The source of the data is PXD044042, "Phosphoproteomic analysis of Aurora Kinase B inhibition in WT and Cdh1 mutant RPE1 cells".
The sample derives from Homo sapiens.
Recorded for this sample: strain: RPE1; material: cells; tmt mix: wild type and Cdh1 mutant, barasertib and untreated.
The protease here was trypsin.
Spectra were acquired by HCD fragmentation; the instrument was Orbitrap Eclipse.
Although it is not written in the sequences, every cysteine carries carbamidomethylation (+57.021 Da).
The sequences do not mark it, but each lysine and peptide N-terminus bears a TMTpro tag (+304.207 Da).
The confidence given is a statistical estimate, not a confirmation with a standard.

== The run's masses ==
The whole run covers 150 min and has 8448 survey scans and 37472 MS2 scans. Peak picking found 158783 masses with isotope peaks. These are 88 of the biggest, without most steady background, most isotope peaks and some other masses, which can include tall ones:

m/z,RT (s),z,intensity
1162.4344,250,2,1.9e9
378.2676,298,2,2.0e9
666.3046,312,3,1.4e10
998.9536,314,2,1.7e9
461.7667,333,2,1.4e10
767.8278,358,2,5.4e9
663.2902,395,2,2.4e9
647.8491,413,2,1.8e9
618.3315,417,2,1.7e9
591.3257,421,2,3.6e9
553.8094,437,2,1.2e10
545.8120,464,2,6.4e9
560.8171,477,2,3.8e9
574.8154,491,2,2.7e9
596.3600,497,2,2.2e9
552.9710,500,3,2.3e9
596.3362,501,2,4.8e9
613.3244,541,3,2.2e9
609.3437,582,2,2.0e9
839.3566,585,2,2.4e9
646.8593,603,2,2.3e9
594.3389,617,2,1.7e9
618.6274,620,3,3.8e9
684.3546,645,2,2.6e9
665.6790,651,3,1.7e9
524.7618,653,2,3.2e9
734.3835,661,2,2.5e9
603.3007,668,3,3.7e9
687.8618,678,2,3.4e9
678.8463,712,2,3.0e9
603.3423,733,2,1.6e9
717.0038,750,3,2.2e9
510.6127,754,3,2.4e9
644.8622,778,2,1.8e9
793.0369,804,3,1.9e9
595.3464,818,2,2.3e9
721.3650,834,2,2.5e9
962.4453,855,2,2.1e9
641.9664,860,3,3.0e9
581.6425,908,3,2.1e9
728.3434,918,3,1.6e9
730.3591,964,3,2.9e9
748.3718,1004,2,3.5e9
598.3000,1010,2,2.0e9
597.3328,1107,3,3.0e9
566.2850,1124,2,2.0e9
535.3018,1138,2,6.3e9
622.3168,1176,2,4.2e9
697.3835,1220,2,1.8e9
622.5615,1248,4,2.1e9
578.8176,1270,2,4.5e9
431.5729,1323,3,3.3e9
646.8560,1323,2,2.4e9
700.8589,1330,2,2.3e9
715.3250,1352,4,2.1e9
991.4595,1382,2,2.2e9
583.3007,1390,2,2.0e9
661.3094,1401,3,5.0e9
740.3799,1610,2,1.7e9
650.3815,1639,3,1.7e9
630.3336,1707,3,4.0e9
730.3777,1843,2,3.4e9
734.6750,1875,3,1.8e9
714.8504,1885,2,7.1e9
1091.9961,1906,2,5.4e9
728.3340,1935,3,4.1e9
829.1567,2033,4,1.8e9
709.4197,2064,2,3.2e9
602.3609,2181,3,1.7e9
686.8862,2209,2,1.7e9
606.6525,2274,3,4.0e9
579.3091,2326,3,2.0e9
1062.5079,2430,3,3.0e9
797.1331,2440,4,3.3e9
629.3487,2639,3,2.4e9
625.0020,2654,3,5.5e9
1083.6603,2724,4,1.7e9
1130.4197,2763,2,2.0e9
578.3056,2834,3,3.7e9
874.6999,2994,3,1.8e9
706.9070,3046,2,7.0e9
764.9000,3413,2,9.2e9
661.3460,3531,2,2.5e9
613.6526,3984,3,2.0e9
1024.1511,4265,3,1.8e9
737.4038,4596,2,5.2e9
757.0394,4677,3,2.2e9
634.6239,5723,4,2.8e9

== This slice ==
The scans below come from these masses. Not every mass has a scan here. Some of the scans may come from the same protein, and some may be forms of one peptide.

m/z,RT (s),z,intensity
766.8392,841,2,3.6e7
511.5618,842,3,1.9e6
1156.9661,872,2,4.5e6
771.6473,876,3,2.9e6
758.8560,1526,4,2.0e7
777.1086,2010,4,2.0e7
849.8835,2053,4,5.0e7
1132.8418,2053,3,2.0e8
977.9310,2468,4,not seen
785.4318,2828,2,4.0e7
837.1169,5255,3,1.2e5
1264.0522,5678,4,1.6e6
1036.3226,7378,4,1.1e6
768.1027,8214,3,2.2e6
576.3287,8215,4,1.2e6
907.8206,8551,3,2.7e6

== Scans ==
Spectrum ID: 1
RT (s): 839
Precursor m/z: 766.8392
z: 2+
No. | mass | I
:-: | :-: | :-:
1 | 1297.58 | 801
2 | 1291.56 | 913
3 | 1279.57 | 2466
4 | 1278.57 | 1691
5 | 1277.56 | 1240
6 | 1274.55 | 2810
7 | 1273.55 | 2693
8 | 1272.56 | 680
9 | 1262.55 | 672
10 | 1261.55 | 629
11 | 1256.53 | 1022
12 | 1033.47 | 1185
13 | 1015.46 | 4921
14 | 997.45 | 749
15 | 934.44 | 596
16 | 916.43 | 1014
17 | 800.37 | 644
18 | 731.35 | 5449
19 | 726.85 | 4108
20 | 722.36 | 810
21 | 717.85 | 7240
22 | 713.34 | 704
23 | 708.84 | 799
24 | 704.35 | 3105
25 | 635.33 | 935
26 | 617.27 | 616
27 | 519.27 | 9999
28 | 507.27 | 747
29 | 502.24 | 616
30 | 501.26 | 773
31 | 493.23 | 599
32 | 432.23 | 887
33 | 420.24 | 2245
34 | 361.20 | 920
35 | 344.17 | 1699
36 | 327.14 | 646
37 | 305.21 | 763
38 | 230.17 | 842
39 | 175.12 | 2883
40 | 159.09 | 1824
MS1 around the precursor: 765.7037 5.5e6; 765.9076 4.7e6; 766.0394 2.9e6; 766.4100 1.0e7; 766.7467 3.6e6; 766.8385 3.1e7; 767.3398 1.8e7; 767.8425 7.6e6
Fragment assignments: 175.12 [y1], 361.20 [y2], 432.23 [y3], 519.27 [y4], 731.35 [y6], 420.24 [b1], 507.27 [b2], 635.33 [b3], 344.17 [y2-17], 501.26 [y4-18], 502.24 [y4-17], 617.27 [y5-17], 713.34 [y6-18], 800.37 [y7-98], 1015.46 [y9-98], 704.35 [b4-98], 916.43 [b6-98], 717.85 [precursor-98^2+], 159.09 [immonium W], 305.21 [tag ion]
Assignment: DSQS[+79.9663]PDSAWR 99%
Protein: Isoform 9 of Sorbin and SH3 domain-containing protein 2 (SORBS2, O94875-9) (or a close relative)

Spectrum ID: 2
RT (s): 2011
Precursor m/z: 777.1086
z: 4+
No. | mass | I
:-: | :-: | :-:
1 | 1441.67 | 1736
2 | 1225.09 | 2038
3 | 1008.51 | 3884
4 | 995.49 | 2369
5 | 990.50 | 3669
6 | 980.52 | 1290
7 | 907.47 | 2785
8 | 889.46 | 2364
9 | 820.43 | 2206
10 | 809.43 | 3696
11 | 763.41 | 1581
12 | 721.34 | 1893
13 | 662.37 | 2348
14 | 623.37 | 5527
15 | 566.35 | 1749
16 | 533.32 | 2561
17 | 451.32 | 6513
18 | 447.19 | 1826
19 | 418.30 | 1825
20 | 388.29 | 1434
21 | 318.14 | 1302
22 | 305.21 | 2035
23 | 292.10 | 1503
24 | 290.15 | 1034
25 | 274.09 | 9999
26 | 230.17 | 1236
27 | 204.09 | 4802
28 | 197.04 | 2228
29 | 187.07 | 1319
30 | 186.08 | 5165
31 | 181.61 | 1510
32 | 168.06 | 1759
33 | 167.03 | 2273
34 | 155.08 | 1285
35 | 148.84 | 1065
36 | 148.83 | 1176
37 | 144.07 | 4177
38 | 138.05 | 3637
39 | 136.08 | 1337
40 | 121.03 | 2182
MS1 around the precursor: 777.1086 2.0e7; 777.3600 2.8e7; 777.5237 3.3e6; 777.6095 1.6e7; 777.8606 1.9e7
Fragment assignments: 451.32 [y1], 566.35 [y2], 623.37 [y3], 809.43 [y5], 995.49 [y7], 1441.67 [y11], 721.34 [y11^2+], 418.30 [b1], 533.32 [b2], 662.37 [b3], 763.41 [b4], 820.43 [b5], 907.47 [b6], 1008.51 [b7], 889.46 [b6-18], 990.50 [b7-18], 980.52 [a7], 138.05 [HexNAc fragment oxonium], 144.07 [HexNAc fragment oxonium], 168.06 [HexNAc-2H2O oxonium], 186.08 [HexNAc-H2O oxonium], 204.09 [HexNAc oxonium], 274.09 [NeuAc-H2O oxonium], 292.10 [NeuAc oxonium], 1225.09 [Y0^2+], 155.08 [internal-PG], 187.07 [internal-EG], 318.14 [internal-PGY], 447.19 [internal-PGYE], 136.08 [immonium Y], 305.21 [tag ion]
Assignment: IDETGSTPGYEGEGEGDK and O-linked sugar of composition HexNAc1Hex1NeuAc1 (+656.228 Da), position not fixed by the fragments 90%
Protein: Neuropilin-1 (NRP1, O14786)

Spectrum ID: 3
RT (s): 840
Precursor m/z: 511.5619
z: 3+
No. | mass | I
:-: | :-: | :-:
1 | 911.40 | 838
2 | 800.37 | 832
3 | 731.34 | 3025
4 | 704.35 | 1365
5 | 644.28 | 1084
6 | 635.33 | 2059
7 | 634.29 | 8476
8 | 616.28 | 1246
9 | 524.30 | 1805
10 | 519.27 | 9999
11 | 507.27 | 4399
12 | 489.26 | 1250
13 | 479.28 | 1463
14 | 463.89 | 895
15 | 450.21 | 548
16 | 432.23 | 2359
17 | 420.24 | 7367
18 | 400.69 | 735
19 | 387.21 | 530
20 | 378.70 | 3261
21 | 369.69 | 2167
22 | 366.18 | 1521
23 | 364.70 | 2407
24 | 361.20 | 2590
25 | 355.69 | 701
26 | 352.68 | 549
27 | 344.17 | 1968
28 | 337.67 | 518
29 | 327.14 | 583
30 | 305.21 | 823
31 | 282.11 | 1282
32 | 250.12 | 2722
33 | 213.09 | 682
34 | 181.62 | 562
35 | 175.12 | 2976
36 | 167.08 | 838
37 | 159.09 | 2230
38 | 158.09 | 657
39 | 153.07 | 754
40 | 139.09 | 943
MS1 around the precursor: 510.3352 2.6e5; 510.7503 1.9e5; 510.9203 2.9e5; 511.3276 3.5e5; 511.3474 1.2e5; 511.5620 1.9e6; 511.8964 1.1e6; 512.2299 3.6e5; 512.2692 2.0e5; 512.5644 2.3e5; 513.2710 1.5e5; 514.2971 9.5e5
The same neutral mass as scan 1, at another charge and at about the same time. Shared peaks include that scan's b1, b2, b3, y1, y2, y3, y4 and y6.
Fragment assignments: 175.12 [y1], 361.20 [y2], 432.23 [y3], 519.27 [y4], 634.29 [y5], 731.34 [y6], 366.18 [y6^2+], 420.24 [b1], 507.27 [b2], 635.33 [b3], 158.09 [y1-17], 344.17 [y2-17], 616.28 [y5-18], 800.37 [y7-98], 400.69 [y7-98^2+], 489.26 [b2-18], 704.35 [b4-98], 479.28 [a2], 213.09 [internal-PD], 159.09 [immonium W], 305.21 [tag ion]
Assignment: DSQS[+79.9663]PDSAWR 99%
Protein: Isoform 9 of Sorbin and SH3 domain-containing protein 2 (SORBS2, O94875-9) (or a close relative)

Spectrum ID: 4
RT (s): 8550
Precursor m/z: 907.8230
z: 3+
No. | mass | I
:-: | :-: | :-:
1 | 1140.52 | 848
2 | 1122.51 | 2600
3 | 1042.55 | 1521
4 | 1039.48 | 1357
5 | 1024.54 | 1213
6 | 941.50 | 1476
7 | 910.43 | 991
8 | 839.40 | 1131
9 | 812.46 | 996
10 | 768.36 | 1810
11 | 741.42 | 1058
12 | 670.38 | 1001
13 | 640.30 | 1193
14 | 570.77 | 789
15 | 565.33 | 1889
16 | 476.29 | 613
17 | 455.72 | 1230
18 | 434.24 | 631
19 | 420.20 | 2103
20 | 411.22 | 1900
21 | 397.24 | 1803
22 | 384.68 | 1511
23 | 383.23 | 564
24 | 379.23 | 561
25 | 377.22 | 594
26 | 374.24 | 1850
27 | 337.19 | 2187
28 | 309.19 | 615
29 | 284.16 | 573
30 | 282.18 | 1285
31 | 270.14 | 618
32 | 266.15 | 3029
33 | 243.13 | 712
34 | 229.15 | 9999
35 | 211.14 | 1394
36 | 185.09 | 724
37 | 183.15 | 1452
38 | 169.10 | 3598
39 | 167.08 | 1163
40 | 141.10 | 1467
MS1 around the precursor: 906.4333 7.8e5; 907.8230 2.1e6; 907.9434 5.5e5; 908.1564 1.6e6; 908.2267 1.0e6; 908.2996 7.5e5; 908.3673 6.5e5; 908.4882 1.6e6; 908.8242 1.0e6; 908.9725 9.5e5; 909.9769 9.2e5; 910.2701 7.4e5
Fragment assignments: 229.15 [y2], 397.24 [y4], 565.33 [y6], 640.30 [b3], 768.36 [b4], 839.40 [b5], 910.43 [b6], 1039.48 [b7], 1140.52 [b8], 211.14 [y2-18], 282.18 [y3-18], 379.23 [y4-18], 670.38 [b4-98], 741.42 [b5-98], 812.46 [b6-98], 941.50 [b7-98], 1042.55 [b8-98], 1122.51 [b8-18], 141.10 [internal-PA-28], 167.08 [internal-PS-18], 169.10 [internal-PA], 185.09 [internal-PS], 243.13 [internal-LE], 266.15 [internal-PAP], 270.14 [internal-TPA], 284.16 [internal-PSV], 337.19 [internal-PAPA], 383.23 [internal-TPAL], 411.22 [internal-PALE], 434.24 [internal-PAPAP]
Assignment: S[+79.9663]PAQAAETPALELPLPSVPAPAPL 90%
Protein: Negative elongation factor B (NELFB, Q8WX92)

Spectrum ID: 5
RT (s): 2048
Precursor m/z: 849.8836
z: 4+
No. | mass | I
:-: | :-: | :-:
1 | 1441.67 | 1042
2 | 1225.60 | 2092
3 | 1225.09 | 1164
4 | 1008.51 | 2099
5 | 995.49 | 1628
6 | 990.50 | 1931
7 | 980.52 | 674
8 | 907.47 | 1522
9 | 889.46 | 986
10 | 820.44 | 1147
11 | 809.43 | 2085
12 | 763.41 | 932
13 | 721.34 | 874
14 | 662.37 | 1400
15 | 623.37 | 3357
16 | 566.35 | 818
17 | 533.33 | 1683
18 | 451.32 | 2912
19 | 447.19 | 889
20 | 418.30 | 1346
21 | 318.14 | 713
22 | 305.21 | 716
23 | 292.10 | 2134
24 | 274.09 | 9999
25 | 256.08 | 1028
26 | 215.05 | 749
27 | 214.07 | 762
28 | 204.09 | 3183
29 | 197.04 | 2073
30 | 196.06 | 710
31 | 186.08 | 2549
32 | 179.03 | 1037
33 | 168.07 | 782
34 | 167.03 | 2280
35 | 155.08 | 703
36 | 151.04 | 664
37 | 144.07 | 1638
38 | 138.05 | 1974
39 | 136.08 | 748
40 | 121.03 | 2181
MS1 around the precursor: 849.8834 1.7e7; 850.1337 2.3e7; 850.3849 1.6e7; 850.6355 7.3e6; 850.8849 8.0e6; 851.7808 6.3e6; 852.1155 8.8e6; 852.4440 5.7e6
Fragment assignments: 451.32 [y1], 566.35 [y2], 623.37 [y3], 809.43 [y5], 995.49 [y7], 1441.67 [y11], 721.34 [y11^2+], 418.30 [b1], 533.33 [b2], 662.37 [b3], 763.41 [b4], 820.44 [b5], 907.47 [b6], 1008.51 [b7], 889.46 [b6-18], 990.50 [b7-18], 980.52 [a7], 138.05 [HexNAc fragment oxonium], 144.07 [HexNAc fragment oxonium], 168.07 [HexNAc-2H2O oxonium], 186.08 [HexNAc-H2O oxonium], 204.09 [HexNAc oxonium], 274.09 [NeuAc-H2O oxonium], 292.10 [NeuAc oxonium], 1225.09 [Y0^2+], 155.08 [internal-PG], 318.14 [internal-PGY], 447.19 [internal-PGYE], 136.08 [immonium Y], 305.21 [tag ion], 1225.60 [Y0^2+ isotope]
Assignment: IDETGSTPGYEGEGEGDK with O-linked sugar of composition HexNAc1Hex1NeuAc2 (+947.323 Da) (unlocalised) 90%
Protein: Neuropilin-1 (NRP1, O14786)

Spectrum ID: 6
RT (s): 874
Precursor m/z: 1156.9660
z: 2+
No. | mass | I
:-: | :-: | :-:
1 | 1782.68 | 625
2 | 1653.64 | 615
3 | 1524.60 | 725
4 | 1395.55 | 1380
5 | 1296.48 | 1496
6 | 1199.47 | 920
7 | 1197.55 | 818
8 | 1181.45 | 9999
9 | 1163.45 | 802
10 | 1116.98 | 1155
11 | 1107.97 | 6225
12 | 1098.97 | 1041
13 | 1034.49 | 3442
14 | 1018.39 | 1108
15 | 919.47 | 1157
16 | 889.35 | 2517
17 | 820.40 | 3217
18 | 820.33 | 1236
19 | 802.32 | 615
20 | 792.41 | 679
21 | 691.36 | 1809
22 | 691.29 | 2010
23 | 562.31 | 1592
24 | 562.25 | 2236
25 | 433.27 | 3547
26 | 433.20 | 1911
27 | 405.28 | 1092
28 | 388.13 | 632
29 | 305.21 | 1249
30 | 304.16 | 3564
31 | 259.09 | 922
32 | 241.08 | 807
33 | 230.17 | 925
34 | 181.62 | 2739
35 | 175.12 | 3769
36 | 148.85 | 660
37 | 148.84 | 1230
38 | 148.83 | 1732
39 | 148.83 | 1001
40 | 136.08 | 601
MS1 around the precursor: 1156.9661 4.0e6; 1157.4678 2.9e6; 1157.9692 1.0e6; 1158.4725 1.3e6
Fragment assignments: 175.12 [y1], 304.16 [y2], 433.20 [y3], 562.25 [y4], 691.29 [y5], 820.33 [y6], 433.27 [b1], 562.31 [b2], 691.36 [b3], 820.40 [b4], 919.47 [b5], 1034.49 [b6], 1197.55 [b7], 802.32 [y6-18], 889.35 [y7-98], 1018.39 [y8-98], 1181.45 [y9-98], 1296.48 [y10-98], 1395.55 [y11-98], 1524.60 [y12-98], 1653.64 [y13-98], 1782.68 [y14-98], 405.28 [a1], 792.41 [a4], 1107.97 [precursor-98^2+], 241.08 [internal-EE-18], 259.09 [internal-EE], 388.13 [internal-EEE], 136.08 [immonium Y], 305.21 [tag ion]
Assignment: QEEEVDYES[+79.9663]EEEEER 99%
Protein: DNA-directed RNA polymerase I subunit RPA1 (POLR1A, O95602)

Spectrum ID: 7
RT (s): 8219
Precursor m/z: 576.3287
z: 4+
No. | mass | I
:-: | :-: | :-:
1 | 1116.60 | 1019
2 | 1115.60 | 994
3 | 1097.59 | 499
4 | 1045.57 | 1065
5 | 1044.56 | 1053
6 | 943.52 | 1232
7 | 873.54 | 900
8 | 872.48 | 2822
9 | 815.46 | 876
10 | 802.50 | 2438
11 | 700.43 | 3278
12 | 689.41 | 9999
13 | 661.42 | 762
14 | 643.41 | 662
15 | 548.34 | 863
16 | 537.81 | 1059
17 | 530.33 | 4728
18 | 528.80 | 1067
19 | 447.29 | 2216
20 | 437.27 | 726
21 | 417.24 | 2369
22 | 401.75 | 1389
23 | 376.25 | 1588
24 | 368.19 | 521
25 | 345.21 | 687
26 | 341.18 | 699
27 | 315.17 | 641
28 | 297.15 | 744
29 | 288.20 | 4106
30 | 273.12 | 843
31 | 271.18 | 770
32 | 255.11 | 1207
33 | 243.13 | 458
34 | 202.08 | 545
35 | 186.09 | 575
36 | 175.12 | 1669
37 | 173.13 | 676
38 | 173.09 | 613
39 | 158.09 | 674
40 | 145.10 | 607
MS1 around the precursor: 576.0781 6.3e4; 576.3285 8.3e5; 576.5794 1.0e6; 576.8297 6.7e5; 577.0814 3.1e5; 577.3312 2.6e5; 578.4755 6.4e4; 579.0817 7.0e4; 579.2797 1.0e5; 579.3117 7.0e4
Fragment assignments: 175.12 [y1], 288.20 [y2], 417.24 [y3], 530.33 [y4], 643.41 [y5], 700.43 [y6], 815.46 [y7], 872.48 [y8], 943.52 [y9], 1044.56 [y10], 1115.60 [y11], 376.25 [b1], 447.29 [b2], 689.41 [b4], 802.50 [b5], 873.54 [b6], 158.09 [y1-17], 271.18 [y2-17], 1097.59 [y11-18], 548.34 [a3], 661.42 [a4], 145.10 [internal-AT-28], 173.09 [internal-AT], 186.09 [internal-AN], 202.08 [internal-NS], 243.13 [internal-EL], 255.11 [internal-ANS-18], 273.12 [internal-ANS], 297.15 [internal-NSL-18], 315.17 [internal-NSL], 1045.57 [y10 isotope], 1116.60 [y11 isotope]
Assignment: AAELIANSLATAGDGLIELR 99%
Protein: Prohibitin 1 (PHB1, P35232)

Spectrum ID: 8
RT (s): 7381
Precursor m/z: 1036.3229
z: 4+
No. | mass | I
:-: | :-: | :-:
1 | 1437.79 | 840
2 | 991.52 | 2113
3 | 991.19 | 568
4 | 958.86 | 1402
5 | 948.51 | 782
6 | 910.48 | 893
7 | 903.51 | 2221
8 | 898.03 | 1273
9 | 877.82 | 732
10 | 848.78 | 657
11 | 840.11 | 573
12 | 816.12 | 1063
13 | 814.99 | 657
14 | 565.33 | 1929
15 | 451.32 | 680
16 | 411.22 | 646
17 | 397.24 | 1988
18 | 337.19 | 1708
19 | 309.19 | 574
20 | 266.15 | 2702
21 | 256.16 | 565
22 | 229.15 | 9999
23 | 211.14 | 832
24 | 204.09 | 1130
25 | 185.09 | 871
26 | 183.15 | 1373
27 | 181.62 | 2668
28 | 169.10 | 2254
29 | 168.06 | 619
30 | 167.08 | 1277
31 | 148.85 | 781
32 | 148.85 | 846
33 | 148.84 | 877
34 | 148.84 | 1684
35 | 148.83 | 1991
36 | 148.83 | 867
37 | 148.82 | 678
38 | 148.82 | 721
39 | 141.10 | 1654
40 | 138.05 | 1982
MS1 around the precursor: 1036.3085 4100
Compared with scan 4, the neutral mass is about 1420.82 Da heavier. Shared peaks include scan 4's y2, y4 and y6.
Fragment assignments: 229.15 [y2], 397.24 [y4], 565.33 [y6], 903.51 [b5], 814.99 [b8^2+], 910.48 [b19^3+], 991.19 [b21^3+], 211.14 [y2-18], 898.03 [b10-98^2+], 266.15 [internal-PAP], 337.19 [internal-PAPA], 411.22 [internal-PALE]
Assignment: LEQLDHRKPS[+79.9663]PAQAAETPALELPLPSVPAPAPL 70%; alternatively LEQLDHRKPSPAQAAET[+79.9663]PALELPLPSVPAPAPL 10%; alternatively LEQLDHRKPSPAQAAETPALELPLPS[+79.9663]VPAPAPL 5%
Positional isomers that this scan does not fully resolve.
Protein: Negative elongation factor B (NELFB, Q8WX92)

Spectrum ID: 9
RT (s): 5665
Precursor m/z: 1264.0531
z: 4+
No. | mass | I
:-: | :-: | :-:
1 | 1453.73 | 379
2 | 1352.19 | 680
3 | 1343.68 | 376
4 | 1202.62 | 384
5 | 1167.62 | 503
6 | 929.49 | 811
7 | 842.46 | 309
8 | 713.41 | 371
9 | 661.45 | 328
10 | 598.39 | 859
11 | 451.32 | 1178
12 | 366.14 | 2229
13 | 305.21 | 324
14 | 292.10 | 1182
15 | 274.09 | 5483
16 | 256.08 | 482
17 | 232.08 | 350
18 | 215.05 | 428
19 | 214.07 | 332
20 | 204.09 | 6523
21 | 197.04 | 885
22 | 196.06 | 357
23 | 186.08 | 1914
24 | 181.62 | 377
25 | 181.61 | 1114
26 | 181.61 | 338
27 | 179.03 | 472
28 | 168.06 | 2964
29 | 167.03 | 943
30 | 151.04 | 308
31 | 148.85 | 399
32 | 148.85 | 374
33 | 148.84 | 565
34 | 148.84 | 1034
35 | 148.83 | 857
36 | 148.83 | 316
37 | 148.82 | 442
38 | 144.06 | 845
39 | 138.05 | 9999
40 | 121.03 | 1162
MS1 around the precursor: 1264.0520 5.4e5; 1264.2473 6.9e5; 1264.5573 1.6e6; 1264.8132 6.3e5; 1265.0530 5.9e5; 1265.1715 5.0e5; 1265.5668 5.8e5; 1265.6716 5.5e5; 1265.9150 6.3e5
Fragment assignments: no assignments
Assignment: no peptide assigned

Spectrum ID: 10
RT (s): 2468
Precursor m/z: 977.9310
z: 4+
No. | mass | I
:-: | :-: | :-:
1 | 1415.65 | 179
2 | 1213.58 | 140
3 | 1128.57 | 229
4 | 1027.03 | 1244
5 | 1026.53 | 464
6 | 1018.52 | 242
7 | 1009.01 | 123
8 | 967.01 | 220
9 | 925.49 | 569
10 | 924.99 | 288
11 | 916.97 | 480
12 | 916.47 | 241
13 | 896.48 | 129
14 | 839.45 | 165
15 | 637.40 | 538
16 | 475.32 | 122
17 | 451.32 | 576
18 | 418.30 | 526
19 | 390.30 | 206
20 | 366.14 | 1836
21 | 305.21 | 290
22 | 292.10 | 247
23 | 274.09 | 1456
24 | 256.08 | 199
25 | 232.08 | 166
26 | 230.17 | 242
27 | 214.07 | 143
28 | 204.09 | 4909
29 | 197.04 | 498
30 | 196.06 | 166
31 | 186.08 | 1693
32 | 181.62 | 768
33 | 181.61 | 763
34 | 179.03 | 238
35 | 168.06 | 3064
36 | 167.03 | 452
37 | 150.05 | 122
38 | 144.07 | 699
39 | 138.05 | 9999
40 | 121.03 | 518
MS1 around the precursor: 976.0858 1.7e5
Fragment assignments: 451.32 [y1], 637.40 [y2], 896.48 [y5], 418.30 [b1], 475.32 [b2], 839.45 [b5], 390.30 [a1], 138.05 [HexNAc fragment oxonium], 144.07 [HexNAc fragment oxonium], 168.06 [HexNAc-2H2O oxonium], 186.08 [HexNAc-H2O oxonium], 204.09 [HexNAc oxonium], 274.09 [NeuAc-H2O oxonium], 292.10 [NeuAc oxonium], 366.14 [HexHexNAc oxonium], 924.99 [Y0^2+], 1026.53 [Y1^2+], 305.21 [tag ion], 925.49 [Y0^2+ isotope]
Assignment: IGYSNNGSDWK, glycosylated (about 2060 Da of glycan, composition uncertain) 90%
Protein: Neuropilin-1 (NRP1, O14786)

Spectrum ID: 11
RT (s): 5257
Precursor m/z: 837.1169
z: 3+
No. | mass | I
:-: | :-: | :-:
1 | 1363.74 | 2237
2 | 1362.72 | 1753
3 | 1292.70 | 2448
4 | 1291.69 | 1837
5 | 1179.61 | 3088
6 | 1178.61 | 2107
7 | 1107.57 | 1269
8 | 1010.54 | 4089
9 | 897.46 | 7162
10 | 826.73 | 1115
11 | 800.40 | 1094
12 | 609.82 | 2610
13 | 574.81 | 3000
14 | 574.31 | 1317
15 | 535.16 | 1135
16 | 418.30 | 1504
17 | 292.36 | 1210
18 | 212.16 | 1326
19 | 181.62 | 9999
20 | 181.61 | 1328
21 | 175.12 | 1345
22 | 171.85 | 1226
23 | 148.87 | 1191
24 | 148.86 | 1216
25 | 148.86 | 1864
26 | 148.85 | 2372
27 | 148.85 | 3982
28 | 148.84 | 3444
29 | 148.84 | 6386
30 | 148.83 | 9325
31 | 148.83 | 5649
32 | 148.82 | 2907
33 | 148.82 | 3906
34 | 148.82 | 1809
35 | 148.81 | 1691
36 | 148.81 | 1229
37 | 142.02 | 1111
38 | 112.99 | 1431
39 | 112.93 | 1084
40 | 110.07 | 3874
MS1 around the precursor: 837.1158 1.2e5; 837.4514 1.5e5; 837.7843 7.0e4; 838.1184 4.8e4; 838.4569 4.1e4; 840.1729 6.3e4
Fragment assignments: 175.12 [y1], 1107.57 [y10], 1178.61 [y11], 1291.69 [y12], 1362.72 [y13], 418.30 [b1], 897.46 [b5], 1010.54 [b6], 574.31 [b7^2+], 609.82 [b8^2+], 110.07 [immonium H], 1292.70 [y12 isotope]
Assignment: LYSNDIHAIANTYGIEAALR 90%
Protein: DNA-directed RNA polymerase I subunit RPA1 (POLR1A, O95602)

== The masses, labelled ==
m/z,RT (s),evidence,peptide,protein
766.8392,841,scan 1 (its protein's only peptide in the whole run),DSQS[+79.9663]PDSAWR,SORBS2 (or a close relative) (rests on one peptide)
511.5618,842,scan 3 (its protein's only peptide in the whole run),DSQS[+79.9663]PDSAWR,SORBS2 (or a close relative) (rests on one peptide)
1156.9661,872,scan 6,QEEEVDYES[+79.9663]EEEEER,POLR1A
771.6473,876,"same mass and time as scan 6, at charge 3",QEEEVDYES[+79.9663]EEEEER,POLR1A
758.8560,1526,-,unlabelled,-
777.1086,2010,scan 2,"IDETGSTPGYEGEGEGDK, carrying O-linked sugar of composition HexNAc1Hex1NeuAc1 (+656.228 Da) at an undetermined site",NRP1
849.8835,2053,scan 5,"IDETGSTPGYEGEGEGDK and O-linked sugar of composition HexNAc1Hex1NeuAc2 (+947.323 Da), position not fixed by the fragments",NRP1
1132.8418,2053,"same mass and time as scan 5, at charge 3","IDETGSTPGYEGEGEGDK and O-linked sugar of composition HexNAc1Hex1NeuAc2 (+947.323 Da), position not fixed by the fragments",NRP1
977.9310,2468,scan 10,"IGYSNNGSDWK with an N-glycan of about 2060 Da, composition not settled",NRP1
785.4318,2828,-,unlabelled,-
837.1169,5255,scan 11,LYSNDIHAIANTYGIEAALR,POLR1A
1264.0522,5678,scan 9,unlabelled,-
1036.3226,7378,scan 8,LEQLDHRKPS[+79.9663]PAQAAETPALELPLPSVPAPAPL (site uncertain),NELFB
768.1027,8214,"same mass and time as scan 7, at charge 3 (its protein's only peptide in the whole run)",AAELIANSLATAGDGLIELR,PHB1 (rests on one peptide)
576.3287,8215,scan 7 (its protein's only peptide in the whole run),AAELIANSLATAGDGLIELR,PHB1 (rests on one peptide)
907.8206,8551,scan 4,S[+79.9663]PAQAAETPALELPLPSVPAPAPL,NELFB

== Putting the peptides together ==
- Scans 2, 5 and 10: 2 peptides of Neuropilin-1 (NRP1, O14786). These scans cover residues 517-527 and 824-841 of its 923 residues.
- Scans 4 and 8: 2 peptides of Negative elongation factor B (NELFB, Q8WX92). These scans cover residues 548-580 of its 580 residues.
- Scans 6 and 11: 2 peptides of DNA-directed RNA polymerase I subunit RPA1 (POLR1A, O95602). These scans cover residues 1421-1435 and 1600-1619 of its 1720 residues.